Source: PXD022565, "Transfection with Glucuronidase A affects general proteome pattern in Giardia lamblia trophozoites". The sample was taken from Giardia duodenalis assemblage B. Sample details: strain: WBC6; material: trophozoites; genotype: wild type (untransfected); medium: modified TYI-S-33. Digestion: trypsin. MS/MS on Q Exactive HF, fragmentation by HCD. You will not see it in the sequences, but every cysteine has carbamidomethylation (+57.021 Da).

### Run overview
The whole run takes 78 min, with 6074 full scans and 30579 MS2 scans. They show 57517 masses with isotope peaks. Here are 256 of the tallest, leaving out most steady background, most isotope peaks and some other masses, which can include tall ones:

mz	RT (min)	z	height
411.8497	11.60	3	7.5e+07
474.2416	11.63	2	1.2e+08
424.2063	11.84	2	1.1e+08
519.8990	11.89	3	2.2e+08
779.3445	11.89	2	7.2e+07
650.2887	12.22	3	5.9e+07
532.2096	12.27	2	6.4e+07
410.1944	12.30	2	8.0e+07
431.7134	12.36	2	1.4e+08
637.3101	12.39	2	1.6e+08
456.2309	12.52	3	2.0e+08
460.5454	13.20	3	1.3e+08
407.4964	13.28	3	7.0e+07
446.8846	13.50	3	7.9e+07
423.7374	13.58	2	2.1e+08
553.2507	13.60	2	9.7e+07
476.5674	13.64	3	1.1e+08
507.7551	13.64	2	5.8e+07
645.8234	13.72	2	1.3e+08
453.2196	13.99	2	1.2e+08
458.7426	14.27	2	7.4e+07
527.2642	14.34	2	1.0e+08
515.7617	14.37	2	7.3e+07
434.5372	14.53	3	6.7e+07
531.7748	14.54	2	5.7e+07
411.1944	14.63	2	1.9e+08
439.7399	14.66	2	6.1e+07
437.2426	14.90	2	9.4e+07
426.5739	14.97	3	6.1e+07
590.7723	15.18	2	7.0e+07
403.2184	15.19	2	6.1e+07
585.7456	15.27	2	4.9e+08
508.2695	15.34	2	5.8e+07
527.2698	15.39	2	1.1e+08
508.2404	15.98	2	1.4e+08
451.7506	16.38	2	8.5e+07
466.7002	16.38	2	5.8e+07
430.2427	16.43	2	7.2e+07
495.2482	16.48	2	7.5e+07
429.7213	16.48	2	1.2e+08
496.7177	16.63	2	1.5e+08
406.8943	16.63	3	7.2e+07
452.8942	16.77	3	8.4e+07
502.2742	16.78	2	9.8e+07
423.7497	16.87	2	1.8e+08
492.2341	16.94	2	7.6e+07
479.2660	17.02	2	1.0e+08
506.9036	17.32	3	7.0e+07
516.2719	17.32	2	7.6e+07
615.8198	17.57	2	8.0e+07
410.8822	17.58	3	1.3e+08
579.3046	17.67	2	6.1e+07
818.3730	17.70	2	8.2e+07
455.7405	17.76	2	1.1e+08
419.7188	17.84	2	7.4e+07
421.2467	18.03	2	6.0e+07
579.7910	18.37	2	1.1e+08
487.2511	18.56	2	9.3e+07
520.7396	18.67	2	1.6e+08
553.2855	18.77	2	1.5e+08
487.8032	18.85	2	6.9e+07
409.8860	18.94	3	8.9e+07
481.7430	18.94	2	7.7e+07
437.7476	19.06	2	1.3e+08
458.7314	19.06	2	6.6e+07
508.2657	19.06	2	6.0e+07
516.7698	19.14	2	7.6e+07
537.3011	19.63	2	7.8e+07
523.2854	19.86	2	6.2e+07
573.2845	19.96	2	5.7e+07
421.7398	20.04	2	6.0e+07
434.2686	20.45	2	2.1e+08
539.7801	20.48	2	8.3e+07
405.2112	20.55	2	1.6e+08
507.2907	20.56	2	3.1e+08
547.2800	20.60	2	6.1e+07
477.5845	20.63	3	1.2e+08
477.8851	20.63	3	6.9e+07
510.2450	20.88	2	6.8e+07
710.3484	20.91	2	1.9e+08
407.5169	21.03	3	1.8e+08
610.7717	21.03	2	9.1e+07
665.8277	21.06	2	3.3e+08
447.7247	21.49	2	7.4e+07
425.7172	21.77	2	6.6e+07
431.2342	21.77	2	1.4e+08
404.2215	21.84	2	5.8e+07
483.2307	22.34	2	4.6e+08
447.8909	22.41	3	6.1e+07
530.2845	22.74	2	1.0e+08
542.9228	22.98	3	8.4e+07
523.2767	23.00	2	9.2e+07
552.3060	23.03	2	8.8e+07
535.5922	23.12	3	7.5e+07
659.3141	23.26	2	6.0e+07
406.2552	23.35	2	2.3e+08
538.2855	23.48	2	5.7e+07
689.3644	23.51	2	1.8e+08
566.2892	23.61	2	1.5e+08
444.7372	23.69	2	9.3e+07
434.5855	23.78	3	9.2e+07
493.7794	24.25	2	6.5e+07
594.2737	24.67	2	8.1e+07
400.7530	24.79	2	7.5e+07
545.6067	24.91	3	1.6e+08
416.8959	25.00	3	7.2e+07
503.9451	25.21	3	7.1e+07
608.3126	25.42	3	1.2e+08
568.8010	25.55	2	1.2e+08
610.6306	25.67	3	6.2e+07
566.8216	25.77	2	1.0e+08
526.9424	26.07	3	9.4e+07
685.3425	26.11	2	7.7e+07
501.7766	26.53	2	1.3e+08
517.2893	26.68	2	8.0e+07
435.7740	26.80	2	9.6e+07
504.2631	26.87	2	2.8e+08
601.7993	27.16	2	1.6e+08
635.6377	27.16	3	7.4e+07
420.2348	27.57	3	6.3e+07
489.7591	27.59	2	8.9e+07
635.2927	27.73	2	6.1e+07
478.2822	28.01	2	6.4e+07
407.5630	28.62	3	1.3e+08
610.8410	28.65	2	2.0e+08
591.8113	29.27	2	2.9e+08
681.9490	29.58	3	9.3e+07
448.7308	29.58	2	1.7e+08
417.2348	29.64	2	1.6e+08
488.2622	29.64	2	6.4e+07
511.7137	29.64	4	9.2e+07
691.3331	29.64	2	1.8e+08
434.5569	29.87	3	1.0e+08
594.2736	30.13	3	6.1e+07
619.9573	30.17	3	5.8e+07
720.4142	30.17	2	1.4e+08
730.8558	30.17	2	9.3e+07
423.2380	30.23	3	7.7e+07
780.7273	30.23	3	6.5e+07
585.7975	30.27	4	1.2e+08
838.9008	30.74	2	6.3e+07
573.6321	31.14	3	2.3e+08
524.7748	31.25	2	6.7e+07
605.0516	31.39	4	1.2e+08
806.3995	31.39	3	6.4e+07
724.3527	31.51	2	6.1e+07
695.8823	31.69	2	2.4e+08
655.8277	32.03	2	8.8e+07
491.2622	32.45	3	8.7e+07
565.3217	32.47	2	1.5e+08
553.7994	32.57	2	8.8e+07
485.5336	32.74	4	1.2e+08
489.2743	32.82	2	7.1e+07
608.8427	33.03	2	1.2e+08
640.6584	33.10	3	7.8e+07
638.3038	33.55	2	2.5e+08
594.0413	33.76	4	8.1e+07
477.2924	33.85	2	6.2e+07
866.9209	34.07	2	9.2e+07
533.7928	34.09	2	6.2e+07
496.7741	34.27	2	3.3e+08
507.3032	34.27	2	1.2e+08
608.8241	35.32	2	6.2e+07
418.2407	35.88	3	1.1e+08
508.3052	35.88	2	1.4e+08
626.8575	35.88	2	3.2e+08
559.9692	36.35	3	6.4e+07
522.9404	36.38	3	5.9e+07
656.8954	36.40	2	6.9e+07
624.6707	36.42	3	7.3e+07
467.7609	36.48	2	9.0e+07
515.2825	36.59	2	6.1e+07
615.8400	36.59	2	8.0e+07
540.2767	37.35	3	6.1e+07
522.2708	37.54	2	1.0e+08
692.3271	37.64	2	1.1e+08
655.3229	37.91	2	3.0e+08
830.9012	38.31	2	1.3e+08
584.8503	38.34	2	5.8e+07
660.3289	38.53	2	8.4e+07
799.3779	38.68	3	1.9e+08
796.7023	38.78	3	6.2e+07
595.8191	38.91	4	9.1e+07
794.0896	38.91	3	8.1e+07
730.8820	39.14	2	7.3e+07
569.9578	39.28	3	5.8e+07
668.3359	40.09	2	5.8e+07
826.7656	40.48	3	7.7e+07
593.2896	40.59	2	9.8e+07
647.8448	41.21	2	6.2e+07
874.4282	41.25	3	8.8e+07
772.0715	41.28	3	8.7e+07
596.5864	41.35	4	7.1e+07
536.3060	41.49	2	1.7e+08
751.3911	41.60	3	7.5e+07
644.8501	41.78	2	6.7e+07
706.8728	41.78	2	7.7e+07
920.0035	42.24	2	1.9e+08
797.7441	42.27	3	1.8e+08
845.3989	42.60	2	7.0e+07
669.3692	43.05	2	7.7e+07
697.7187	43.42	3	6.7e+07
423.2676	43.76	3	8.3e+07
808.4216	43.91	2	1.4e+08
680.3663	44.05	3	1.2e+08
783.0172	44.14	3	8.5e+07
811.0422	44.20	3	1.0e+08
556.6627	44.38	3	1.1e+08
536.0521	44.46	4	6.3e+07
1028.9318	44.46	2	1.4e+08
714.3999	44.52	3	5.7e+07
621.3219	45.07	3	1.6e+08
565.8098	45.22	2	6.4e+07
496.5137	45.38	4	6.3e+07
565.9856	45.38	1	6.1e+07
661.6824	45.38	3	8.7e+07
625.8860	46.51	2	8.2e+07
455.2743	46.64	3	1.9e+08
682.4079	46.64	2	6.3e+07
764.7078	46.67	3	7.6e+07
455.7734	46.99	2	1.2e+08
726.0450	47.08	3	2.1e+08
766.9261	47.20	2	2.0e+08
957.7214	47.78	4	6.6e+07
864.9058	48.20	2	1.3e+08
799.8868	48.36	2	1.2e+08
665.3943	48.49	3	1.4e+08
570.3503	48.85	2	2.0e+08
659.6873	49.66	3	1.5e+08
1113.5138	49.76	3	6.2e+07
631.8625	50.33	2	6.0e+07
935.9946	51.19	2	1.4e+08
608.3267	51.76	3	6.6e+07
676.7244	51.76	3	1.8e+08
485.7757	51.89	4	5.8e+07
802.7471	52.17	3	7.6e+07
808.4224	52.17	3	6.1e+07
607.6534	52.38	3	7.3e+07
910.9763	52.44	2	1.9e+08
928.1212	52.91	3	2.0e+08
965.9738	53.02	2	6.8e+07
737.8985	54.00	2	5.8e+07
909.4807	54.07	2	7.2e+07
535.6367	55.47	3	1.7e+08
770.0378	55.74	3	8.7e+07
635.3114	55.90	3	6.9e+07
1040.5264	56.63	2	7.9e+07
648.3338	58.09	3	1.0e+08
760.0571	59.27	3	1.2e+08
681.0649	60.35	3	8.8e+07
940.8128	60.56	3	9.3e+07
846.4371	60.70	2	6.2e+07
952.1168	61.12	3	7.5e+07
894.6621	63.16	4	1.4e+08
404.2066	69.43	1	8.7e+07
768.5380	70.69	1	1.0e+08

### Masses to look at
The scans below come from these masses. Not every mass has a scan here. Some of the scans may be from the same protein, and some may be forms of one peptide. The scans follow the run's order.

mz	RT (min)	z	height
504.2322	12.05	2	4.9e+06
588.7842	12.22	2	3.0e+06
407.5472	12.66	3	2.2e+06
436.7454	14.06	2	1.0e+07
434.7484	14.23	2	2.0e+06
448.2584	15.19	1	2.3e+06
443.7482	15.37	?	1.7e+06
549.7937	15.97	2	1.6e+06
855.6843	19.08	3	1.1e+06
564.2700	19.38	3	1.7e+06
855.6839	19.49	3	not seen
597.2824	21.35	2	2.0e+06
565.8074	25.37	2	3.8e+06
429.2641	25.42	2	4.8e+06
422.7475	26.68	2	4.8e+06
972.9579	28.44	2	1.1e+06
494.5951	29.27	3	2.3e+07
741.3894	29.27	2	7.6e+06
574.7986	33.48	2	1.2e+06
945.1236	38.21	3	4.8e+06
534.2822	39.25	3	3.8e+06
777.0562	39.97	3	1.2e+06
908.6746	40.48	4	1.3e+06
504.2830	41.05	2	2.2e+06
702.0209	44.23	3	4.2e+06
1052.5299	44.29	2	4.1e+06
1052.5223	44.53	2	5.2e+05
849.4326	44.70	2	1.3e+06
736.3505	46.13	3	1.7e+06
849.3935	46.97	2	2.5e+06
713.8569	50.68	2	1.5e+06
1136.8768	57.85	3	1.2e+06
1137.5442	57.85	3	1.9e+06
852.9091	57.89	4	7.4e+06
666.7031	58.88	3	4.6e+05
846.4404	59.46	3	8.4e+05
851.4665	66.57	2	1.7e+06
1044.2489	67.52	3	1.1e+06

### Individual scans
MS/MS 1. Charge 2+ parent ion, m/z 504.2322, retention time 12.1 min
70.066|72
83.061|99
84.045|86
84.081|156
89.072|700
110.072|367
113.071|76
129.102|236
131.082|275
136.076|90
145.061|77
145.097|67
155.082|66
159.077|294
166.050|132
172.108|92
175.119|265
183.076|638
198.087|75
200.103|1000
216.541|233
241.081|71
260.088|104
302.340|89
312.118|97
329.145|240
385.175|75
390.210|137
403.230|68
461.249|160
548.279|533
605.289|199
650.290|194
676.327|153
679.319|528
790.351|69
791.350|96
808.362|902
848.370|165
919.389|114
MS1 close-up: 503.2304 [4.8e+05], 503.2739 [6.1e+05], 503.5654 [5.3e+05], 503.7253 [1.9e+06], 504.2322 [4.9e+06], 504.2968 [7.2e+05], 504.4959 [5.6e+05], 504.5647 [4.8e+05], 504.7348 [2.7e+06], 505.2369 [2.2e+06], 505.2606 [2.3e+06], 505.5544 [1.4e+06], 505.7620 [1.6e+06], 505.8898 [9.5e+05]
Plausible peptides:
* AQEMSASQR (confidence 0.99)
Matched peaks: {"imm E-H2O": 84.045, "SA-CO internal": 131.082, "SA internal": 159.077, "a2": 172.108, "y1": 175.119, "b2-NH3": 183.076, "b2": 200.103, "b3-NH3": 312.118, "b3": 329.145, "y3": 390.210, "y4": 461.249, "y5": 548.279, "y6": 679.319, "y7-H2O": 790.351, "y7": 808.362, "y8-NH3": 919.389}

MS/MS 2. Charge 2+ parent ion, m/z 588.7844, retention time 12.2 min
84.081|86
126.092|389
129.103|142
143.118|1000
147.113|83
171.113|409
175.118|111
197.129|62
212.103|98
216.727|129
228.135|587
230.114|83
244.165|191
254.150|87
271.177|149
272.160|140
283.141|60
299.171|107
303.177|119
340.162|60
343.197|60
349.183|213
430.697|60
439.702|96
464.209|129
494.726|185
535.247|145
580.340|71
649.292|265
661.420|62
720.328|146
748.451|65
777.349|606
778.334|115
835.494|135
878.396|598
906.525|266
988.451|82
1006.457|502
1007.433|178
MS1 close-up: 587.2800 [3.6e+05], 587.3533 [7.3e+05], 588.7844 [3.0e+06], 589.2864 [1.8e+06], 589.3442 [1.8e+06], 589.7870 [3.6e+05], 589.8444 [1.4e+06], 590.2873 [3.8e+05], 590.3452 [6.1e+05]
Plausible peptides:
* AVGATGANADSSR (confidence 0.99)
Source protein: Kinesin-like protein (QR46_1315, A0A132NX47)
Matched peaks: {"a2": 143.118, "b2": 171.113, "y1": 175.118, "GAT-H2O internal": 212.103, "b3": 228.135, "GAT internal": 230.114, "a4": 271.177, "b4": 299.171, "y3": 349.183, "y9-H2O²⁺": 430.697, "y9²⁺": 439.702, "y4": 464.209, "y11-H2O²⁺": 494.726, "y5": 535.247, "y6": 649.292, "y7": 720.328, "y8": 777.349, "y9": 878.396, "y11-H2O": 988.451, "y11": 1006.457}

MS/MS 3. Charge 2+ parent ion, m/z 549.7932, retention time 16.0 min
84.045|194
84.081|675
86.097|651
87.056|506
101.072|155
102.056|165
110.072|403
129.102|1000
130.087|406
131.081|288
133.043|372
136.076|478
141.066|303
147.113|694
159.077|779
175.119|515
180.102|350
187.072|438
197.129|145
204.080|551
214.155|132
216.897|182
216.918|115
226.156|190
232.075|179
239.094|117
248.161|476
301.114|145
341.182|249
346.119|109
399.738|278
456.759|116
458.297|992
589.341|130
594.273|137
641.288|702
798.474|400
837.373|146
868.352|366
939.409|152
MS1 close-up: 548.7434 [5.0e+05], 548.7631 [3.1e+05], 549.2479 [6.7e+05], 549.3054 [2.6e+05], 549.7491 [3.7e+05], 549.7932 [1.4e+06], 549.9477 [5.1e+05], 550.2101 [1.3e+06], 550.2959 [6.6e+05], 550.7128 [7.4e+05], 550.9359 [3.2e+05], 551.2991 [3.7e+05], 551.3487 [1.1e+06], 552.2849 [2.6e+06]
Plausible peptides:
* DANPKDPLTK (confidence 0.99)
Matched peaks: {"imm K-NH3": 84.081, "imm L/I": 86.097, "imm N": 87.056, "y1-H2O": 129.102, "y1-NH3": 130.087, "y1": 147.113, "a2": 159.077, "b2": 187.072, "PK internal": 226.156, "y2": 248.161, "b3": 301.114, "PKD internal": 341.182, "y7²⁺": 399.738, "y8²⁺": 456.759, "y4": 458.297, "b6": 641.288, "y7": 798.474}

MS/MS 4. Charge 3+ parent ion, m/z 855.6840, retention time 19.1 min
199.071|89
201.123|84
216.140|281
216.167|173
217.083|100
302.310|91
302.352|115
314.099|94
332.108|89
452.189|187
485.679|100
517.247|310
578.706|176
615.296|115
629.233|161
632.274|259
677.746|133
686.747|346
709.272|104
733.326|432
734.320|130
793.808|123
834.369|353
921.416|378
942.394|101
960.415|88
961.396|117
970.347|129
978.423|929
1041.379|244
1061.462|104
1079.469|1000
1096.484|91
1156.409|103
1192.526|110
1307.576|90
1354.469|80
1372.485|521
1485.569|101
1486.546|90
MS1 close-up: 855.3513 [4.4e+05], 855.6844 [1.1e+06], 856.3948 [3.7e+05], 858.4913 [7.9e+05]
Plausible peptides:
* NAEHPCTCADTDITGSTTDNNNR picked at isotope +1 (confidence 0.65)
* NAEHPCTCADTDITGSTTN(deam)NNNR picked at isotope +1 (confidence 0.25)
Matched peaks (first sequence): {"DT-H2O internal": 199.071, "DT internal": 217.083, "DTD-H2O internal": 314.099, "DTD internal": 332.108, "b4": 452.189, "b8²⁺": 485.679, "y4": 517.247, "b10²⁺": 578.706, "b11²⁺": 629.233, "y5": 632.274, "b12-H2O²⁺": 677.746, "b12²⁺": 686.747, "b6": 709.272, "y6": 733.326, "b14²⁺": 793.808, "y7": 834.369, "y9-H2O": 960.415, "y9-NH3": 961.396, "b8": 970.347, "y9": 978.423, "b9": 1041.379, "y10-H2O": 1061.462, "y10": 1079.469, "b10": 1156.409, "y12": 1307.576, "b12-H2O": 1354.469, "b12": 1372.485, "b13": 1485.569}

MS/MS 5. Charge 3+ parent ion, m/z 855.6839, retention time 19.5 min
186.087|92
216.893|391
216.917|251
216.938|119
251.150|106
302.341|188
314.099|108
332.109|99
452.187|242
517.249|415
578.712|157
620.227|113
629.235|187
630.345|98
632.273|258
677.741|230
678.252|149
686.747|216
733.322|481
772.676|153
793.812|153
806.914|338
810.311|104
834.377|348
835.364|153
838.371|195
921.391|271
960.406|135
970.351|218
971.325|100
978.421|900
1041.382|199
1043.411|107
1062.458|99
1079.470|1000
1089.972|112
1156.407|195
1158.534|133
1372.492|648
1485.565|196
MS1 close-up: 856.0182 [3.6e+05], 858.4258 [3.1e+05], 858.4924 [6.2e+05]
Plausible peptides:
* NAEHPCTCADTDITGSTTDNNNR picked at isotope +1 (confidence 0.60)
* NAEHPCTCADTDITGSTTN(deam)NNNR picked at isotope +1 (confidence 0.25)
Matched peaks (first sequence): {"b2": 186.087, "DTD-H2O internal": 314.099, "DTD internal": 332.109, "b4": 452.187, "y4": 517.249, "b10²⁺": 578.712, "b11-H2O²⁺": 620.227, "b11²⁺": 629.235, "y5": 632.273, "b12-H2O²⁺": 677.741, "b12²⁺": 686.747, "y6": 733.322, "b14²⁺": 793.812, "b7": 810.311, "y7": 834.377, "y8": 921.391, "y9-H2O": 960.406, "b8": 970.351, "y9": 978.421, "b9": 1041.382, "y10-NH3": 1062.458, "y10": 1079.470, "b10": 1156.407, "b12": 1372.492, "b13": 1485.565}

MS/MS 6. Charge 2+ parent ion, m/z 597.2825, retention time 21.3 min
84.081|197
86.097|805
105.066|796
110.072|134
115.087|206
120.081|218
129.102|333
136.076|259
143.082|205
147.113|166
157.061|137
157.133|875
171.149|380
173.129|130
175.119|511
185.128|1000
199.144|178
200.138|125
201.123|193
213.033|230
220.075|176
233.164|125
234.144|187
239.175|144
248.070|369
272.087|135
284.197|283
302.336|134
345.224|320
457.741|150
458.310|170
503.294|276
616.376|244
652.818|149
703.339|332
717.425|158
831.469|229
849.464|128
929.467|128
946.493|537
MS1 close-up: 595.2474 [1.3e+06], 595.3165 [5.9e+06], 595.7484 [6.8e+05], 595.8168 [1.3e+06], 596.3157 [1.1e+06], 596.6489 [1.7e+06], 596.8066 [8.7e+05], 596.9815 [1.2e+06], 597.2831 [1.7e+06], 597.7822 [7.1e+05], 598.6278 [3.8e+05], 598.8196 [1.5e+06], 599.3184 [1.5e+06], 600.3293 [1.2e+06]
Plausible peptides:
* SCDNTLNTLR (confidence 0.99)
Source protein: Kinesin-like protein (QR46_1315, A0A132NX47)
Matched peaks: {"imm L/I": 86.097, "y1": 175.119, "a2": 220.075, "b2": 248.070, "y4": 503.294, "y5": 616.376, "y6": 717.425, "y7": 831.469, "y8-NH3": 929.467, "y8": 946.493}

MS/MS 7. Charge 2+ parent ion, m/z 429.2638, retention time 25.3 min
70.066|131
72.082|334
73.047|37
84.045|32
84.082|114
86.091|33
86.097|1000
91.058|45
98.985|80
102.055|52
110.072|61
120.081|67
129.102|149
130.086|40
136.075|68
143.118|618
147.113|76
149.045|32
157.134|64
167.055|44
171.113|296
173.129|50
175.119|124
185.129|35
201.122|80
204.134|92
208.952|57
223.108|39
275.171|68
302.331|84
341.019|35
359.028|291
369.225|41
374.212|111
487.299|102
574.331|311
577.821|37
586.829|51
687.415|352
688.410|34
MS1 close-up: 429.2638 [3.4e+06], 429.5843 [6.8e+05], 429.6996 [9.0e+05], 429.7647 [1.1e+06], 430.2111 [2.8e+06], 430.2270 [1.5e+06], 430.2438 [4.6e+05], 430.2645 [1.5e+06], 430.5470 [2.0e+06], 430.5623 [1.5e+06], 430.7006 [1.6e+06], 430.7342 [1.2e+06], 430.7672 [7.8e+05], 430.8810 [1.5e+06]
Plausible peptides:
* AVLSLAQR (confidence 0.99)
Matched peaks: {"imm V": 72.082, "imm Q-NH3": 84.045, "imm L/I": 86.097, "a2": 143.118, "LA-CO internal": 157.134, "b2": 171.113, "LS-CO internal": 173.129, "y1": 175.119, "LA internal": 185.129, "LS internal": 201.122, "y3": 374.212, "y4": 487.299, "y5": 574.331, "y6": 687.415}

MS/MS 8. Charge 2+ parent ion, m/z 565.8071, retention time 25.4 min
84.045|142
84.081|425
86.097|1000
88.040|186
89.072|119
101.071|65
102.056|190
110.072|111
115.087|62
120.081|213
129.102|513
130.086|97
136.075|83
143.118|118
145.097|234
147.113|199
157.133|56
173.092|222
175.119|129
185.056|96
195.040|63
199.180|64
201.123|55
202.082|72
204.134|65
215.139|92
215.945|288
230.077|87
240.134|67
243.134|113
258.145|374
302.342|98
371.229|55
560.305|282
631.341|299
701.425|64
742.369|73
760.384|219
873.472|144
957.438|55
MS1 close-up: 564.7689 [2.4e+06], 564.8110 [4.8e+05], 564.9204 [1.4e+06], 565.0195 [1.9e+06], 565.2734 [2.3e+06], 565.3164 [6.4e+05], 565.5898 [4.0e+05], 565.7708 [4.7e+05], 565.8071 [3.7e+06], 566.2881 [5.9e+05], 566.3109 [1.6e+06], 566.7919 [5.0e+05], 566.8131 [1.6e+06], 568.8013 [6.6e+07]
Plausible peptides:
* SGLLEAPTGTGK (confidence 0.99)
Source protein: ATP-dependent RNA helicase (QR46_2690, A0A132NUE6)
Matched peaks: {"imm E-H2O": 84.045, "imm K-NH3": 84.081, "imm L/I": 86.097, "imm E": 102.056, "y1-H2O": 129.102, "y1-NH3": 130.086, "y1": 147.113, "y2": 204.134, "LE-CO internal": 215.139, "b3-H2O": 240.134, "LE internal": 243.134, "b3": 258.145, "b4": 371.229, "y6": 560.305, "y7": 631.341, "y8-H2O": 742.369, "y8": 760.384, "y9": 873.472}

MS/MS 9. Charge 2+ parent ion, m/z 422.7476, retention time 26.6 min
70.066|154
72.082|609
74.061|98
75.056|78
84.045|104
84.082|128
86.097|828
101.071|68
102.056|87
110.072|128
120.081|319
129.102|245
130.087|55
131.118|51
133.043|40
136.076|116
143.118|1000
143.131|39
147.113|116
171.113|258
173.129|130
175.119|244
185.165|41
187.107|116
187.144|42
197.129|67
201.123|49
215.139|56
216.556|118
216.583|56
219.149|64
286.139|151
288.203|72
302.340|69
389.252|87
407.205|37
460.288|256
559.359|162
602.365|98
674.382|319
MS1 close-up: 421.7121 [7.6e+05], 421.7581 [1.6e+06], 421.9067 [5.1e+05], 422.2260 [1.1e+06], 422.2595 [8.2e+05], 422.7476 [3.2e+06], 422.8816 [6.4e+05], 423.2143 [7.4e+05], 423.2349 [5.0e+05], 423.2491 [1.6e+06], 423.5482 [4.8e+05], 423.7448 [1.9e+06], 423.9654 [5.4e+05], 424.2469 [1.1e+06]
Plausible peptides:
* GIDVATIR (confidence 0.99)
Source protein: ATP-dependent RNA helicase (QR46_2690, A0A132NUE6)
Matched peaks: {"imm V": 72.082, "imm T": 74.061, "imm L/I": 86.097, "a2": 143.118, "b2": 171.113, "y1": 175.119, "TI-CO internal": 187.144, "TI-H2O internal": 197.129, "TI internal": 215.139, "b3": 286.139, "y2": 288.203, "y3": 389.252, "y4": 460.288, "y5": 559.359, "y6": 674.382}

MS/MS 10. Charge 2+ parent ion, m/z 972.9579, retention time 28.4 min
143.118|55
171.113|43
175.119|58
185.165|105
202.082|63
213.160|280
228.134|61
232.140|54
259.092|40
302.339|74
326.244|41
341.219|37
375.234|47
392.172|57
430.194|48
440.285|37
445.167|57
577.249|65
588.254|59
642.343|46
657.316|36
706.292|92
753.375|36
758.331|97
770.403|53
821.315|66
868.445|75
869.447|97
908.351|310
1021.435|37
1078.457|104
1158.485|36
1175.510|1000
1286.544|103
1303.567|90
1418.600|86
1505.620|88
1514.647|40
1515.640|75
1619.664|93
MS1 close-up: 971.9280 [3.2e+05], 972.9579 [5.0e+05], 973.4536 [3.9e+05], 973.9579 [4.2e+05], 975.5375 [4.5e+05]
Plausible peptides:
* VLINSDQPGISDENACGR (confidence 0.99)
Matched peaks: {"GI-CO internal": 143.118, "GI internal": 171.113, "y1": 175.119, "a2": 185.165, "NS internal": 202.082, "b2": 213.160, "IN internal": 228.134, "y2": 232.140, "b3": 326.244, "LIN internal": 341.219, "y3": 392.172, "INSD internal": 430.194, "b4": 440.285, "NSDQ internal": 445.167, "y5": 577.249, "y11²⁺": 588.254, "b6": 642.343, "y6": 706.292, "b7-NH3": 753.375, "b7": 770.403, "y7": 821.315, "y8": 908.351, "y9": 1021.435, "y10": 1078.457, "y11-NH3": 1158.485, "y11": 1175.510, "y12-NH3": 1286.544, "y12": 1303.567, "y13": 1418.600, "y14": 1505.620, "y15": 1619.664}

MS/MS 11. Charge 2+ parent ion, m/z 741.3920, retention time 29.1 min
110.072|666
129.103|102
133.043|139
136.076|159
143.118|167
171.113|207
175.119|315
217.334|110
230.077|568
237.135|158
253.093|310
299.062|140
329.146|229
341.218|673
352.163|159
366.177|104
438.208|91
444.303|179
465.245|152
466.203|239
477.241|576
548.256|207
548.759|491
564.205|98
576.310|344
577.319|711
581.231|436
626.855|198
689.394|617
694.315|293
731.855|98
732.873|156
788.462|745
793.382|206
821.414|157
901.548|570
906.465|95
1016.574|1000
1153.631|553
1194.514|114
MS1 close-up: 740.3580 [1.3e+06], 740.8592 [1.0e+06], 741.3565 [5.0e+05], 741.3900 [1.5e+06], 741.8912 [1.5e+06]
Plausible peptides:
* NDVHDIVLVGGSTR (confidence 0.99)
Matched peaks: {"imm H": 110.072, "y1": 175.119, "b2": 230.077, "VH internal": 237.135, "HD internal": 253.093, "b3": 329.146, "DVH internal": 352.163, "HDI internal": 366.177, "a4": 438.208, "VHDI internal": 465.245, "b4": 466.203, "y5": 477.241, "b5-NH3": 564.205, "y6": 576.310, "y11²⁺": 577.319, "b5": 581.231, "y12²⁺": 626.855, "y7": 689.394, "b6": 694.315, "precursor-NH3²⁺": 732.873, "y8": 788.462, "b7": 793.382, "y9": 901.548, "b8": 906.465, "y10": 1016.574, "y11": 1153.631}

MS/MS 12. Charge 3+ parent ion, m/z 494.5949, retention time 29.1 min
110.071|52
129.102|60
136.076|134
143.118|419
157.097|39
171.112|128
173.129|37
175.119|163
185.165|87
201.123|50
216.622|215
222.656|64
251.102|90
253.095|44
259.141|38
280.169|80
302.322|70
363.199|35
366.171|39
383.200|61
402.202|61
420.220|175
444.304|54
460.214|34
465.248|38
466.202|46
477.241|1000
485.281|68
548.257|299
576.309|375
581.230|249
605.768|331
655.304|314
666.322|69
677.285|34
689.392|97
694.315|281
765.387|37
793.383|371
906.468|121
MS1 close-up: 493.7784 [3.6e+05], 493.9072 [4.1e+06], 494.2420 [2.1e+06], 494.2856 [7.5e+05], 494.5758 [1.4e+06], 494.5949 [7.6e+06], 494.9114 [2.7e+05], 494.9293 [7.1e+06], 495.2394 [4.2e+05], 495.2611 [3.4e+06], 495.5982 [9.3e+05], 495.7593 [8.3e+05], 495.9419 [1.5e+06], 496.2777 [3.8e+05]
Same neutral mass as scan 11, in a different charge state and at about the same time. Recurring here: that scan's b5, b6, b7, b8, y1, y5, y6 and y7.
Plausible peptides:
* NDVHDIVLVGGSTR (confidence 0.99)
Matched peaks: {"imm H": 110.071, "VG-CO internal": 129.102, "VG internal": 157.097, "y1": 175.119, "HD internal": 253.095, "y2-NH3": 259.141, "y3": 363.199, "y4": 420.220, "y5-NH3": 460.214, "VHDI internal": 465.248, "b4": 466.202, "y5": 477.241, "y6": 576.309, "b5": 581.230, "a6": 666.322, "b6-NH3": 677.285, "y7": 689.392, "b6": 694.315, "a7": 765.387, "b7": 793.383, "b8": 906.468}

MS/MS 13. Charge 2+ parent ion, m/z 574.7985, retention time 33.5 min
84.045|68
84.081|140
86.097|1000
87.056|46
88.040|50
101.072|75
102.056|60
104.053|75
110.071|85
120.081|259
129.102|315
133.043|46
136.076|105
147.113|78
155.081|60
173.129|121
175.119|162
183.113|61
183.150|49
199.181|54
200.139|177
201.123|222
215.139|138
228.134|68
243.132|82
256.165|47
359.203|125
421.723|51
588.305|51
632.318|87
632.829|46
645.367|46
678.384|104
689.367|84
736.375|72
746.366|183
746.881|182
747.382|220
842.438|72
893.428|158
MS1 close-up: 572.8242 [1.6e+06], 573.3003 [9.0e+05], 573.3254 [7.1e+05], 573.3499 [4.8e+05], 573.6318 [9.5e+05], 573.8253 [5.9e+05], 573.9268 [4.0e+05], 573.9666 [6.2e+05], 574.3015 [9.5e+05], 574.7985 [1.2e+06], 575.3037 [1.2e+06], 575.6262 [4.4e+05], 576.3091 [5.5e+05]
Plausible peptides:
* AAIFNCIPSR (confidence 0.99)
Matched peaks: {"imm L/I": 86.097, "imm N": 87.056, "imm F": 120.081, "imm C(cam)": 133.043, "y1": 175.119, "b3": 256.165, "y3": 359.203, "y5": 632.318, "y6": 746.366, "y7": 893.428}

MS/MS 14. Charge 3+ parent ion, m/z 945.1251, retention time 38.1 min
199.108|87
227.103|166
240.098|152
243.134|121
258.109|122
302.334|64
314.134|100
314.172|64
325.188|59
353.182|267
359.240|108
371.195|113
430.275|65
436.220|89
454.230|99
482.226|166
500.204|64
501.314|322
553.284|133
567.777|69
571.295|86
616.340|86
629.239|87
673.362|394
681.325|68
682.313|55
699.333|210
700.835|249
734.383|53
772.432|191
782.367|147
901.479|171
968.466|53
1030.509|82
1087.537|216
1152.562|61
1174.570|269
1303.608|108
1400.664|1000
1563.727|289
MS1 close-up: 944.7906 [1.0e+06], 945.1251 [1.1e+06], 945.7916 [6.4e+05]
Plausible peptides:
* EQLEAQPTATTVYPESGEEVGDAAALR picked at isotope +1 (confidence 0.99)
Matched peaks: {"PT internal": 199.108, "PE internal": 227.103, "b2-H2O": 240.098, "LE internal": 243.134, "b2": 258.109, "PES internal": 314.134, "LEA internal": 314.172, "b3-H2O": 353.182, "y3": 359.240, "b3": 371.195, "y4": 430.275, "b4-H2O": 482.226, "y5": 501.314, "y6": 616.340, "PESGEE internal": 629.239, "y7": 673.362, "b6-H2O": 681.325, "b6": 699.333, "y14²⁺": 700.835, "y8": 772.432, "y15²⁺": 782.367, "y9": 901.479, "b9": 968.466, "y10": 1030.509, "y11": 1087.537, "b11-H2O": 1152.562, "y12": 1174.570, "y13": 1303.608, "y14": 1400.664, "y15": 1563.727}

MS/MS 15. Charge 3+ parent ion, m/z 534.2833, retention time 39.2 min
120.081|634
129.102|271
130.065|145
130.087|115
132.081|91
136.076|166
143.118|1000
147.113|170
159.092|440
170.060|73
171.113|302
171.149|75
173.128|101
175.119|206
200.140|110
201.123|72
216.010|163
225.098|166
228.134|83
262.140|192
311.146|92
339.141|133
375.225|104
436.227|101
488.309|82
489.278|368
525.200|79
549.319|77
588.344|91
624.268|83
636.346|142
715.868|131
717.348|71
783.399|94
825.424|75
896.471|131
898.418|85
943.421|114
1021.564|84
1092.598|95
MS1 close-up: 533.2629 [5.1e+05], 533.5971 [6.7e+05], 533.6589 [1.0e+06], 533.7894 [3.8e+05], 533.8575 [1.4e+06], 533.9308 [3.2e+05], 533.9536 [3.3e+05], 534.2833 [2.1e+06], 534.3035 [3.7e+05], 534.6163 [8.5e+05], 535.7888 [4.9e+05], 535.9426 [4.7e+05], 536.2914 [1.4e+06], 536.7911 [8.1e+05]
Plausible peptides:
* AVSGGHADVTAFLLDK (confidence 0.90)
Matched peaks: {"imm F": 120.081, "y1-H2O": 129.102, "y1-NH3": 130.087, "a2": 143.118, "y1": 147.113, "b2": 171.113, "VT-CO internal": 173.128, "VT internal": 201.123, "y2": 262.140, "SGGH internal": 339.141, "y3": 375.225, "y4": 488.309, "y14²⁺": 715.868, "y9": 1021.564, "y10": 1092.598}

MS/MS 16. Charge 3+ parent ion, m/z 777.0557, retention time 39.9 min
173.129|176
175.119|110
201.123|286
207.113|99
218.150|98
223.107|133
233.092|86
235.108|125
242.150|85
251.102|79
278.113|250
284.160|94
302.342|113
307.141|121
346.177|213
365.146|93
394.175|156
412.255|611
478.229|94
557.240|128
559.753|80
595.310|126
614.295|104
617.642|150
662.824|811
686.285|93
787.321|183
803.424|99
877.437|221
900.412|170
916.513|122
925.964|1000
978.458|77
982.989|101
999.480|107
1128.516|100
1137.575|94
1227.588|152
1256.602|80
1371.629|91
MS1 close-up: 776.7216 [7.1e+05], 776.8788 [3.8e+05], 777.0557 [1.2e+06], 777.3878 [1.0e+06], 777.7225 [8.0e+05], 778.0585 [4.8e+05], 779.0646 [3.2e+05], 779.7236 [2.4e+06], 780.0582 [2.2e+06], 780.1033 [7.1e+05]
Plausible peptides:
* LSYNPPSVVDKEVLTEYSCK picked at isotope +1 (confidence 0.90)
Matched peaks: {"a2": 173.129, "b2": 201.123, "SY-CO internal": 223.107, "SY-H2O internal": 233.092, "SY internal": 251.102, "YN internal": 278.113, "PSV internal": 284.160, "y2": 307.141, "b3-H2O": 346.177, "SYN internal": 365.146, "y3": 394.175, "b4": 478.229, "y4": 557.240, "PPSVVD internal": 595.310, "y5": 686.285, "y6": 787.321, "y15²⁺": 877.437, "y7": 900.412, "y16²⁺": 925.964, "y17²⁺": 982.989, "y8": 999.480, "y9": 1128.516, "y10": 1256.602, "y11": 1371.629}

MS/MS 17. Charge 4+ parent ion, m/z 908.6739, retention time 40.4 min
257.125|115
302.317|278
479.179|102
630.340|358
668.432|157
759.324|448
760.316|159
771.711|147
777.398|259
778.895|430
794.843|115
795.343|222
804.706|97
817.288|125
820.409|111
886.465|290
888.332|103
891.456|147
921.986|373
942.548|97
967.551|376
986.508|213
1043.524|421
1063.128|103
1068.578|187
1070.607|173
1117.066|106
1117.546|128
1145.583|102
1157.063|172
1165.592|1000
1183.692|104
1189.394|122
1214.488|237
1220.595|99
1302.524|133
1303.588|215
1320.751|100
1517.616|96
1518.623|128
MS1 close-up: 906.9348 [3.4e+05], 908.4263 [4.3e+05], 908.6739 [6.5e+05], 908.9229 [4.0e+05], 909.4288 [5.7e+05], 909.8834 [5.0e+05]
Plausible peptides:
* SGAADDGQDASAQQPFNEASSNYHIQALKPLMNR (confidence 0.90)
Matched peaks: {"QQ internal": 257.125, "y5": 630.340, "y20³⁺": 777.398, "b9": 817.288, "y15²⁺": 886.465, "b10": 888.332, "y16²⁺": 921.986, "y8": 942.548, "y17²⁺": 986.508, "y18²⁺": 1043.524, "y9": 1070.607, "y19²⁺": 1117.066, "y20-NH3²⁺": 1157.063, "y20²⁺": 1165.592, "y10": 1183.692, "y21-H2O²⁺": 1220.595, "b14": 1302.524, "y11": 1320.751}

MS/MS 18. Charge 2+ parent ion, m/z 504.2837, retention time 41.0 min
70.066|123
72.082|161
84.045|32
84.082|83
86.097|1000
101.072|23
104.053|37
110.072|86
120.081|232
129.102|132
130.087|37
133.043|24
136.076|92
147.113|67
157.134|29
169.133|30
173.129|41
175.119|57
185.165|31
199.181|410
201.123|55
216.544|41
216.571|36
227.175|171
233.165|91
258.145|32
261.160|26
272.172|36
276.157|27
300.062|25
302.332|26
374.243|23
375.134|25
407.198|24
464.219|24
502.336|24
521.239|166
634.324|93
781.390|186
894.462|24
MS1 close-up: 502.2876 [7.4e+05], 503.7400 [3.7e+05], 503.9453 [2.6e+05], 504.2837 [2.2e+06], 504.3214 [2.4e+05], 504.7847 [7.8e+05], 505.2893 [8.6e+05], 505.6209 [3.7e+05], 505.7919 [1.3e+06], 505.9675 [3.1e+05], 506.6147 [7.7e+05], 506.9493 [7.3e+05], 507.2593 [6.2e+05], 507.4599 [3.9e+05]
Plausible peptides:
* LLFIGGMEK (confidence 0.99)
Source protein: Protein phosphatase methylesterase 1 (QR46_1386, A0A132NXZ6)
Matched peaks: {"imm E-H2O": 84.045, "imm K-NH3": 84.082, "imm L/I": 86.097, "imm M": 104.053, "imm F": 120.081, "y1-H2O": 129.102, "y1-NH3": 130.087, "y1": 147.113, "a2": 199.181, "b2": 227.175, "LF-CO internal": 233.165, "y2-H2O": 258.145, "LF internal": 261.160, "y2": 276.157, "b3": 374.243, "GGME internal": 375.134, "y3": 407.198, "y4": 464.219, "y5": 521.239, "y6": 634.324, "y7": 781.390, "y8": 894.462}

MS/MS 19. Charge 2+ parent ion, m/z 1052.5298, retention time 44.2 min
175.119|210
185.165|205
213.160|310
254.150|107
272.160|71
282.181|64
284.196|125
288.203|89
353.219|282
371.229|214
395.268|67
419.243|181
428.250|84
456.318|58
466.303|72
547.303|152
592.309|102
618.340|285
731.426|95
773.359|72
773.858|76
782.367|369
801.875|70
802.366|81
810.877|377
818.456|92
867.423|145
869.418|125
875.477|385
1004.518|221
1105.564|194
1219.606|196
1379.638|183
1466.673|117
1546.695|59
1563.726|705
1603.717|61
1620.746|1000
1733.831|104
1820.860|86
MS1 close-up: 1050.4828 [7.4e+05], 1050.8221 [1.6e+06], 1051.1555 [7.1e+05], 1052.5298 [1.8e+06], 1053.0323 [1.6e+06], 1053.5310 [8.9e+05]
Plausible peptides:
* VIASLGPSCNTEGSIAQMIR (confidence 0.99)
Matched peaks: {"y1": 175.119, "a2": 185.165, "b2": 213.160, "IAS-H2O internal": 254.150, "IAS internal": 272.160, "b3": 284.196, "y2": 288.203, "b4-H2O": 353.219, "b4": 371.229, "y3": 419.243, "b5-H2O": 466.303, "y4": 547.303, "y5": 618.340, "y6": 731.426, "y14-H2O²⁺": 773.359, "y14-NH3²⁺": 773.858, "y14²⁺": 782.367, "y15-H2O²⁺": 801.875, "y15-NH3²⁺": 802.366, "y15²⁺": 810.877, "y7": 818.456, "y16²⁺": 867.423, "y8": 875.477, "y9": 1004.518, "y10": 1105.564, "y11": 1219.606, "y12": 1379.638, "y13": 1466.673, "y14-NH3": 1546.695, "y14": 1563.726, "y15-NH3": 1603.717, "y15": 1620.746, "y16": 1733.831, "y17": 1820.860}

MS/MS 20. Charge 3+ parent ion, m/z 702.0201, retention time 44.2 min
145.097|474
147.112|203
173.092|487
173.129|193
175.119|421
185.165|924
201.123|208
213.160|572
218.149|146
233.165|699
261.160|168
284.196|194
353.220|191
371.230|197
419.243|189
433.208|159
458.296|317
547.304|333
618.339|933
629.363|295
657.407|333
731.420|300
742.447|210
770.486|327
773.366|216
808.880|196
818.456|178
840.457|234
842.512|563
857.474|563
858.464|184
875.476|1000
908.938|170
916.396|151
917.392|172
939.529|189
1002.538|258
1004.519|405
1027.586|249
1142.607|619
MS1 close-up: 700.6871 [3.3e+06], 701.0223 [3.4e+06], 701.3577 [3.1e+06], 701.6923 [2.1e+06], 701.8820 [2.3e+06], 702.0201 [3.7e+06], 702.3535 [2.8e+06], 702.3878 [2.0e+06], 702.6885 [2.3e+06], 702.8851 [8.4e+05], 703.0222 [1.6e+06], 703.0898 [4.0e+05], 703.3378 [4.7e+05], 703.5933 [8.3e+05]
Same neutral mass as scan 19, in a different charge state and at about the same time. Recurring here: scan 19's y1, y3, y4, y5, y6, y7, y8 and y9.
Plausible peptides:
* VIASLGPSCNTEGSIAQMIR (confidence 0.99)
Matched peaks: {"SL-CO internal": 173.129, "y1": 175.119, "a2": 185.165, "SL internal": 201.123, "b2": 213.160, "b3": 284.196, "b4-H2O": 353.220, "b4": 371.230, "y3": 419.243, "y4": 547.304, "y5": 618.339, "y6": 731.420, "y14-H2O²⁺": 773.366, "y7": 818.456, "y8": 875.476, "y9": 1004.519}

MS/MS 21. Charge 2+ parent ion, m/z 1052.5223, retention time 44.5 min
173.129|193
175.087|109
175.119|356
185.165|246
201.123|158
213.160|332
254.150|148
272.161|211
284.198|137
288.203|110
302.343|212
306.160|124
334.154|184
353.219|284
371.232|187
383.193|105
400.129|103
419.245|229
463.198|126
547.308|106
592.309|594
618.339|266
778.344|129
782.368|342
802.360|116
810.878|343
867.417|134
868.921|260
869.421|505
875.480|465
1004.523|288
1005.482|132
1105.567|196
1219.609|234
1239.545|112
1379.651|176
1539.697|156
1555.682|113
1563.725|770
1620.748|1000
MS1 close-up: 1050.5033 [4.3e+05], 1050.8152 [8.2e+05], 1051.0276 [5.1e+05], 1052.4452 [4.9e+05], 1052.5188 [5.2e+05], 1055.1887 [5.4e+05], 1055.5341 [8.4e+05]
The same neutral mass as scan 20, in a different charge state and at about the same time. The peaks in common include that scan's b3, b4, y1, y3, y4, y5, y8 and y9.
Plausible peptides:
* VIASLGPSCNTEGSIAQMIR (confidence 0.90)
Matched peaks: {"SL-CO internal": 173.129, "y1": 175.119, "a2": 185.165, "SL internal": 201.123, "b2": 213.160, "IAS-H2O internal": 254.150, "IAS internal": 272.161, "b3": 284.198, "y2": 288.203, "b4-H2O": 353.219, "b4": 371.232, "y3": 419.245, "y4": 547.308, "y5": 618.339, "y14²⁺": 782.368, "y15-NH3²⁺": 802.360, "y15²⁺": 810.878, "y16²⁺": 867.417, "y8": 875.480, "y9": 1004.523, "y10": 1105.567, "y11": 1219.609, "y12": 1379.651, "y14": 1563.725, "y15": 1620.748}

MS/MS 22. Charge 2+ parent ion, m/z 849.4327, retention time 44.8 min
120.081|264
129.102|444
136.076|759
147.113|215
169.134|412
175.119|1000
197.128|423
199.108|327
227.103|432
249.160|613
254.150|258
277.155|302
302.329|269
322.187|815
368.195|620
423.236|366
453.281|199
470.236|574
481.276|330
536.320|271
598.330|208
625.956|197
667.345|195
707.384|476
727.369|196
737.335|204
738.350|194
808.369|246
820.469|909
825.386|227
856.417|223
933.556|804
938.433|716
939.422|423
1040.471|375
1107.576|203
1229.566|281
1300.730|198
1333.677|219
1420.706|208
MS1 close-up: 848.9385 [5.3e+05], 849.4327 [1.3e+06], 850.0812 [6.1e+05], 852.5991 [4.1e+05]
Plausible peptides:
* YISPESFGIN(deam)GDGVLK picked at isotope +1 (confidence 0.30)
Matched peaks: {"imm F": 120.081, "y1-H2O": 129.102, "imm Y": 136.076, "y1": 147.113, "a2": 249.160, "b2": 277.155, "y13²⁺": 667.345, "y11": 1107.576, "y13": 1333.677, "y14": 1420.706}

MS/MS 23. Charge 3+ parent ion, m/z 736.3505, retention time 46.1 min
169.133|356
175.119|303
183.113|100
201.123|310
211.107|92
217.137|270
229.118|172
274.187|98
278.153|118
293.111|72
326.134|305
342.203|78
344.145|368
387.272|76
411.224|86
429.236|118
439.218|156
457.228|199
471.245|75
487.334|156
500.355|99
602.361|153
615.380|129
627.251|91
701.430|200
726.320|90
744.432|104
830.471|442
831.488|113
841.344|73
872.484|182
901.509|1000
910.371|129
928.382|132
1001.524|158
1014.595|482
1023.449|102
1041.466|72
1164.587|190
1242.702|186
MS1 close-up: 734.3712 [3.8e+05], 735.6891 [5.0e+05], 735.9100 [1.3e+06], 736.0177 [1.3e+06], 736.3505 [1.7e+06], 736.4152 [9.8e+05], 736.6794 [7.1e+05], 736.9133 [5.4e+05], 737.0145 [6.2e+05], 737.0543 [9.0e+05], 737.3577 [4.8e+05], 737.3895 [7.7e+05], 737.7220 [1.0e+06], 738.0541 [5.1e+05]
Plausible peptides:
* THCDLVDSIYEQEDLIVR picked at isotope +2 (confidence 0.90)
Source protein: Kinesin-like protein (QR46_1315, A0A132NX47)
Matched peaks: {"y1": 175.119, "y2": 274.187, "DLI internal": 342.203, "y3": 387.272, "EDLI internal": 471.245, "y4": 500.355, "y5": 615.380, "b5": 627.251, "b6": 726.320, "b7": 841.344, "y7": 872.484, "b8-H2O": 910.371, "b8": 928.382, "y8": 1001.524, "b9-H2O": 1023.449, "b9": 1041.466, "y9": 1164.587}

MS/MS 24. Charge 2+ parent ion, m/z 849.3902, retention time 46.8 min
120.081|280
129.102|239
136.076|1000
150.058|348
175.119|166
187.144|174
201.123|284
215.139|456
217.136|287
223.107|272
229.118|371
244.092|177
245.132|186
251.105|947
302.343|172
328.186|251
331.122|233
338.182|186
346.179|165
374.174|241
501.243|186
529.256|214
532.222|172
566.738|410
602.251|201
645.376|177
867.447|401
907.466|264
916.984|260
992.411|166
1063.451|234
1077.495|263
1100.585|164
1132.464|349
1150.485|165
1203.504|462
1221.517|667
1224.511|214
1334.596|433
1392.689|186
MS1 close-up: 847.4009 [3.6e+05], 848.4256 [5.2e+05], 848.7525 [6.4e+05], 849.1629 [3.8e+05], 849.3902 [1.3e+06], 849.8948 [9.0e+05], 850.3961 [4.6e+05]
Plausible peptides: not identified

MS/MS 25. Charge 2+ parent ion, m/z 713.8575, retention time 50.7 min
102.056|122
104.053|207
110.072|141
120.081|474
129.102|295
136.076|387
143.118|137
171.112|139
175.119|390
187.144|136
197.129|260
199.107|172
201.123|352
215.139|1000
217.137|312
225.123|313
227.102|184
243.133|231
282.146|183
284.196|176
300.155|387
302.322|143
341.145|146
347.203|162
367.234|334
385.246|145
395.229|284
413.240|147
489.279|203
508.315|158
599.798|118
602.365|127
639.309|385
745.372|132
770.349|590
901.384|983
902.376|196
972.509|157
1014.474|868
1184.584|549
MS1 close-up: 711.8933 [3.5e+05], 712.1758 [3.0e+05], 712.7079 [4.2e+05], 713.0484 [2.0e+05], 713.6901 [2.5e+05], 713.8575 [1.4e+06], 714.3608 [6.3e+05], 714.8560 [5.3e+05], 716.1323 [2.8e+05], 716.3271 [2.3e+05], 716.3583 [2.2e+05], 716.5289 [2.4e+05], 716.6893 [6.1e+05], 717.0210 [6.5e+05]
Plausible peptides:
* EIGLLMMYEATR (confidence 0.99)
Matched peaks: {"a1": 102.056, "imm M": 104.053, "imm Y": 136.076, "IG-CO internal": 143.118, "IG internal": 171.112, "y1": 175.119, "a2": 215.139, "b2-H2O": 225.123, "b2": 243.133, "b3-H2O": 282.146, "IGL internal": 284.196, "b3": 300.155, "y3": 347.203, "a4": 385.246, "b4-H2O": 395.229, "b4": 413.240, "b5-H2O": 508.315, "y5": 639.309, "y6": 770.349, "y7": 901.384, "y8": 1014.474, "y10": 1184.584}

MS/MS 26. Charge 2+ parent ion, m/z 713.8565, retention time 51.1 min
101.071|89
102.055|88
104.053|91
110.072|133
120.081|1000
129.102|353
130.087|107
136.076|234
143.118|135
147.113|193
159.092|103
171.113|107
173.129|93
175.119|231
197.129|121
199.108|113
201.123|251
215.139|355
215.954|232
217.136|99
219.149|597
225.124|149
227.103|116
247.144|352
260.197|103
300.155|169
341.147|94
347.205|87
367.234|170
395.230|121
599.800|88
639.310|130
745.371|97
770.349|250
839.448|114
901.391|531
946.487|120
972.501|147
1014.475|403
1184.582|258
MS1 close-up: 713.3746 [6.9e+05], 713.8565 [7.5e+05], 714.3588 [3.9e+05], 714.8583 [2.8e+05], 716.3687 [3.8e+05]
Same precursor as scan 25 and at about the same time. Shared peaks include that scan's b3, y1, y3, y5, y6, y7, y8 and y10.
Plausible peptides:
* EIGLLMMYEATR (confidence 0.99)
Matched peaks: {"a1": 102.055, "imm M": 104.053, "imm Y": 136.076, "y1": 175.119, "a2": 215.139, "b2-H2O": 225.124, "b3": 300.155, "y3": 347.205, "b4-H2O": 395.230, "y5": 639.310, "y6": 770.349, "y7": 901.391, "y8": 1014.475, "y10": 1184.582}

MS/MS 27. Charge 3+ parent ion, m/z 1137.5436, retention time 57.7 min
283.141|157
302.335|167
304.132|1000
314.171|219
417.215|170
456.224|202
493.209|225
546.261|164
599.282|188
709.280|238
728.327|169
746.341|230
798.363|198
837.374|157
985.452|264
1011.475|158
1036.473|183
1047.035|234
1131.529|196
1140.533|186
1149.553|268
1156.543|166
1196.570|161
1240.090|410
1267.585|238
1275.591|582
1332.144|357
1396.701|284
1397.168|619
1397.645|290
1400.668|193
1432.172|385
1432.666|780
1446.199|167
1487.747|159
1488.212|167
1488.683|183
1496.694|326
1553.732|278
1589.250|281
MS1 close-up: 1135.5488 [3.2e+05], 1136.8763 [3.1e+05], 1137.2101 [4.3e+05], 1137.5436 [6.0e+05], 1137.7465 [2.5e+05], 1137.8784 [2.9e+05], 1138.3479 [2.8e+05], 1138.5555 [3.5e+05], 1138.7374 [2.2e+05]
Plausible peptides:
* TMALEAEIASLQESLDKANEDLAQKTDECGK picked at isotope +2 (confidence 0.90)
Matched peaks: {"b3": 304.132, "ALE internal": 314.171, "b4": 417.215, "y4": 493.209, "b5": 546.261, "b6-H2O": 599.282, "y6": 709.280, "b7-H2O": 728.327, "b7": 746.341, "y7": 837.374, "y18²⁺": 1011.475, "y9": 1036.473, "y10-H2O": 1131.529, "y10": 1149.553, "y21²⁺": 1196.570, "y22²⁺": 1240.090, "y23²⁺": 1275.591, "y24²⁺": 1332.144, "y26²⁺": 1432.172, "y26²⁺ isotope": 1432.666, "y27-NH3²⁺": 1488.212, "y27²⁺": 1496.694}

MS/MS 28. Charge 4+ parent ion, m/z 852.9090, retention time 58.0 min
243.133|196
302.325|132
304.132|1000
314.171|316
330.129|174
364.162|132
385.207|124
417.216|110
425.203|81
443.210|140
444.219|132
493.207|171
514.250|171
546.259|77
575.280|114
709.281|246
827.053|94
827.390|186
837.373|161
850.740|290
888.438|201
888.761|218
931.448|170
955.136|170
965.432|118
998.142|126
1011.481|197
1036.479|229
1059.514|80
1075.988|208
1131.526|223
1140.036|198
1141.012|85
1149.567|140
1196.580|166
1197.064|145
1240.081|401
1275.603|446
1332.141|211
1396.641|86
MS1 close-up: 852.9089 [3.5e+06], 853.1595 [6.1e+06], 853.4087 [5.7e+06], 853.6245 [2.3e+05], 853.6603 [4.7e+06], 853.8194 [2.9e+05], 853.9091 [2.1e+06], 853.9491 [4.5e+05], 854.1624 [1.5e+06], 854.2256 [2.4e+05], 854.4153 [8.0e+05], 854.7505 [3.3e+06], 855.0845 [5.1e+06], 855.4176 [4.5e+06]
Plausible peptides:
* TMALEAEIASLQESLDKANEDLAQKTDECGK (confidence 0.99)
Matched peaks: {"LE internal": 243.133, "b3": 304.132, "ALE internal": 314.171, "EAE internal": 330.129, "y3": 364.162, "ALEA internal": 385.207, "b4": 417.216, "LEAE internal": 443.210, "y4": 493.207, "b5": 546.259, "y10²⁺": 575.280, "y6": 709.281, "y22³⁺": 827.053, "y22³⁺ isotope": 827.390, "y7": 837.373, "y23³⁺": 850.740, "y24³⁺": 888.438, "y25³⁺": 931.448, "y26³⁺": 955.136, "y8": 965.432, "y27³⁺": 998.142, "y18²⁺": 1011.481, "y9": 1036.479, "y29³⁺": 1059.514, "y19²⁺": 1075.988, "y10-H2O": 1131.526, "y20²⁺": 1140.036, "y10": 1149.567, "y21²⁺": 1196.580, "y22²⁺": 1240.081, "y23²⁺": 1275.603, "y24²⁺": 1332.141, "y25²⁺": 1396.641}

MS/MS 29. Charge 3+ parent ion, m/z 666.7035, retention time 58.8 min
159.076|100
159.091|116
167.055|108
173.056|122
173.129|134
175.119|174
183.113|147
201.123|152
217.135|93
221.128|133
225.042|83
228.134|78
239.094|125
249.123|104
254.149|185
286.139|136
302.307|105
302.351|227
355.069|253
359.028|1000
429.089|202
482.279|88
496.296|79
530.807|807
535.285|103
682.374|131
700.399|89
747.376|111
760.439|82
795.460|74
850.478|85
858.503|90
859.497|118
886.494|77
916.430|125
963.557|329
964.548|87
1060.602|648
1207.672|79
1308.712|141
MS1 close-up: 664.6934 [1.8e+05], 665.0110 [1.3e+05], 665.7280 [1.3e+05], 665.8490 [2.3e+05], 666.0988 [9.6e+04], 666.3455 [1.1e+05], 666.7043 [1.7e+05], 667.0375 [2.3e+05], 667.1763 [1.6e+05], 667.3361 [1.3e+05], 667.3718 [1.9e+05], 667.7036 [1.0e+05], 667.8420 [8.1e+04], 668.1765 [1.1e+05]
Plausible peptides:
* ISAATFVTFPPALWALHR (confidence 0.99)
Matched peaks: {"SA internal": 159.076, "imm W": 159.091, "a2": 173.129, "y1": 175.119, "b2-H2O": 183.113, "b2": 201.123, "TF-CO internal": 221.128, "TF internal": 249.123, "b3-H2O": 254.149, "y8²⁺": 482.279, "y4": 496.296, "y9²⁺": 530.807, "y5": 682.374, "y6": 795.460, "y8": 963.557, "y9": 1060.602, "y10": 1207.672, "y11": 1308.712}

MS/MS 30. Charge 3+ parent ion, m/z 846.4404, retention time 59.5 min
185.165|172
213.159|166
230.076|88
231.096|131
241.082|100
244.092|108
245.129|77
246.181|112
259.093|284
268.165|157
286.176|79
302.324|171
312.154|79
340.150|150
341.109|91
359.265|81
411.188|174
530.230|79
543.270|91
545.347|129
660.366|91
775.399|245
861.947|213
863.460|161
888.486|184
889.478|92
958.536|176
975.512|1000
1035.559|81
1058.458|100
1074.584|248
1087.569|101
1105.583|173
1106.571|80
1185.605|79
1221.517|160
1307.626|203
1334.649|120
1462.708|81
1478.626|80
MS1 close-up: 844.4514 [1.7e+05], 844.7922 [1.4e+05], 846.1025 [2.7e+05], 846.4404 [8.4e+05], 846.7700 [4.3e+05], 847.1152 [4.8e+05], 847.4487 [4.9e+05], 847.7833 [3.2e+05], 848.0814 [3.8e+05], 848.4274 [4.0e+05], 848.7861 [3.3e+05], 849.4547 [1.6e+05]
Plausible peptides:
* EEVALLHAIENDQVSIDDWLVK picked at isotope +1 (confidence 0.99)
Source protein: Kinesin-like protein (QR46_1315, A0A132NX47)
Matched peaks: {"LV-CO internal": 185.165, "LV internal": 213.159, "ND internal": 230.076, "a2": 231.096, "b2-H2O": 241.082, "EN internal": 244.092, "y2": 246.181, "b2": 259.093, "b3-H2O": 340.150, "y3": 359.265, "b4-H2O": 411.188, "y4": 545.347, "y5": 660.366, "y6": 775.399, "b8": 863.460, "y7": 888.486, "b9-H2O": 958.536, "y8": 975.512, "y9": 1074.584, "b10-H2O": 1087.569, "b10": 1105.583, "y10-NH3": 1185.605, "b12": 1334.649, "b13": 1462.708}

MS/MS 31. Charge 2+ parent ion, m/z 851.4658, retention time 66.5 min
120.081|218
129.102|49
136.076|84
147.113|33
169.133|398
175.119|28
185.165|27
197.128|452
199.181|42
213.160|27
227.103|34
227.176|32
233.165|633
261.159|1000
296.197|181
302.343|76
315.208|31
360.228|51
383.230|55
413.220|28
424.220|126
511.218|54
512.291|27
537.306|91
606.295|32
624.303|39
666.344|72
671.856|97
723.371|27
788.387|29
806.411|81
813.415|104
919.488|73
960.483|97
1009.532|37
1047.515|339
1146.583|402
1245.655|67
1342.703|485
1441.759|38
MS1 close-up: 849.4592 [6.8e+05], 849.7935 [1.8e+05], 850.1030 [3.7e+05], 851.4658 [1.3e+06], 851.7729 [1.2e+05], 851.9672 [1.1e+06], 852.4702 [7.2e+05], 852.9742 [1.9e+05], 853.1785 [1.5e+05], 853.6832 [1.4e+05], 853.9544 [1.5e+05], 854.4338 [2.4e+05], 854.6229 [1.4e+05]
Plausible peptides:
* FLVPVVSFFEIYGGK (confidence 0.99)
Source protein: Kinesin-like protein (QR46_1315, A0A132NX47)
Matched peaks: {"imm F": 120.081, "y1-H2O": 129.102, "imm Y": 136.076, "y1": 147.113, "VP-CO internal": 169.133, "LV-CO internal": 185.165, "VP internal": 197.128, "LV internal": 213.160, "a2": 233.165, "b2": 261.159, "VPV internal": 296.197, "b3": 360.228, "PVVS internal": 383.230, "y4": 424.220, "SFFE internal": 511.218, "y5": 537.306, "y6": 666.344, "y12²⁺": 671.856, "y7": 813.415, "y8": 960.483, "y9": 1047.515, "y10": 1146.583, "y11": 1245.655, "y12": 1342.703}

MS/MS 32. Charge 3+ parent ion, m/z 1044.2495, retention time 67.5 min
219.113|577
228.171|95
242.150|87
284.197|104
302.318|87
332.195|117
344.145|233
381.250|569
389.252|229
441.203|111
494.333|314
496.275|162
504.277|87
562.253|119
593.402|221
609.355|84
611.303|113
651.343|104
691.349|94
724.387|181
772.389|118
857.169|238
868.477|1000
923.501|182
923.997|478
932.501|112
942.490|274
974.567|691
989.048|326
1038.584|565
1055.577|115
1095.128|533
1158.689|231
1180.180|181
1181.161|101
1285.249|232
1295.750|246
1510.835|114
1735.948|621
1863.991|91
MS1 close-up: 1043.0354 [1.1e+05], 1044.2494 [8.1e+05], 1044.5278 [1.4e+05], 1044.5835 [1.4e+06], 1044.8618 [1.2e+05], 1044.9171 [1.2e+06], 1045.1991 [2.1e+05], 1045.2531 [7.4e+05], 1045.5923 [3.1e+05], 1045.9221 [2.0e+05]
Plausible peptides: no peptide assigned

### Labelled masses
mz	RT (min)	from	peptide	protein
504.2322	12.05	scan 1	AQEMSASQR	-
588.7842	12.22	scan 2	AVGATGANADSSR	Kinesin-like protein (A0A132NX47)
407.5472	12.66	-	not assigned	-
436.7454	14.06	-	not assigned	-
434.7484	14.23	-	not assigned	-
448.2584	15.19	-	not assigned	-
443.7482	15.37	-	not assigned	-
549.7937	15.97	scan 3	DANPKDPLTK	-
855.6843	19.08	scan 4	NAEHPCTCADTDITGSTTDNNNR picked at isotope +1 (uncertain)	-
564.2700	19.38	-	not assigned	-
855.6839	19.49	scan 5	NAEHPCTCADTDITGSTTDNNNR picked at isotope +1 (uncertain)	-
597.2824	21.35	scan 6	SCDNTLNTLR	Kinesin-like protein (A0A132NX47)
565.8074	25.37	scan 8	SGLLEAPTGTGK	ATP-dependent RNA helicase (A0A132NUE6)
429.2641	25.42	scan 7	AVLSLAQR	-
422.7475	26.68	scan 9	GIDVATIR	ATP-dependent RNA helicase (A0A132NUE6)
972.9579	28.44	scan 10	VLINSDQPGISDENACGR	-
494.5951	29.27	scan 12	NDVHDIVLVGGSTR	-
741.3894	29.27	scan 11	NDVHDIVLVGGSTR	-
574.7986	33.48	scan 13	AAIFNCIPSR	-
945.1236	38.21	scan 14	EQLEAQPTATTVYPESGEEVGDAAALR picked at isotope +1	-
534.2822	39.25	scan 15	AVSGGHADVTAFLLDK	-
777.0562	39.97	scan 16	LSYNPPSVVDKEVLTEYSCK picked at isotope +1	-
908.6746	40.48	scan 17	SGAADDGQDASAQQPFNEASSNYHIQALKPLMNR	-
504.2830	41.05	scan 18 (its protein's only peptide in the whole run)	LLFIGGMEK	Protein phosphatase methylesterase 1 (A0A132NXZ6) (rests on one peptide)
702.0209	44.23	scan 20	VIASLGPSCNTEGSIAQMIR	-
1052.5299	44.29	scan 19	VIASLGPSCNTEGSIAQMIR	-
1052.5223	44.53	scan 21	VIASLGPSCNTEGSIAQMIR	-
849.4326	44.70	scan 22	YISPESFGIN(deam)GDGVLK picked at isotope +1 (only a guess)	-
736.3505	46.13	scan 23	THCDLVDSIYEQEDLIVR picked at isotope +2	Kinesin-like protein (A0A132NX47)
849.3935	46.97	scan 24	not assigned	-
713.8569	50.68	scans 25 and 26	EIGLLMMYEATR	-
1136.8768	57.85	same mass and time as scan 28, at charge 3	TMALEAEIASLQESLDKANEDLAQKTDECGK	-
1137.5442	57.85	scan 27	TMALEAEIASLQESLDKANEDLAQKTDECGK picked at isotope +2	-
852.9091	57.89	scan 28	TMALEAEIASLQESLDKANEDLAQKTDECGK	-
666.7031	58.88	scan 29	ISAATFVTFPPALWALHR	-
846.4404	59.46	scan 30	EEVALLHAIENDQVSIDDWLVK picked at isotope +1	Kinesin-like protein (A0A132NX47)
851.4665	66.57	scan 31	FLVPVVSFFEIYGGK	Kinesin-like protein (A0A132NX47)
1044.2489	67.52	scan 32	not assigned	-

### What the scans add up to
- Scans 2, 6, 23, 30 and 31: 5 peptides of Kinesin-like protein (QR46_1315, A0A132NX47). These scans cover residues 316-330, 379-391, 499-508, 619-636 and 651-672 of its 716 residues.
- Scans 8 and 9: 2 peptides of ATP-dependent RNA helicase (QR46_2690, A0A132NUE6). These scans cover residues 65-76 and 340-347 of its 476 residues.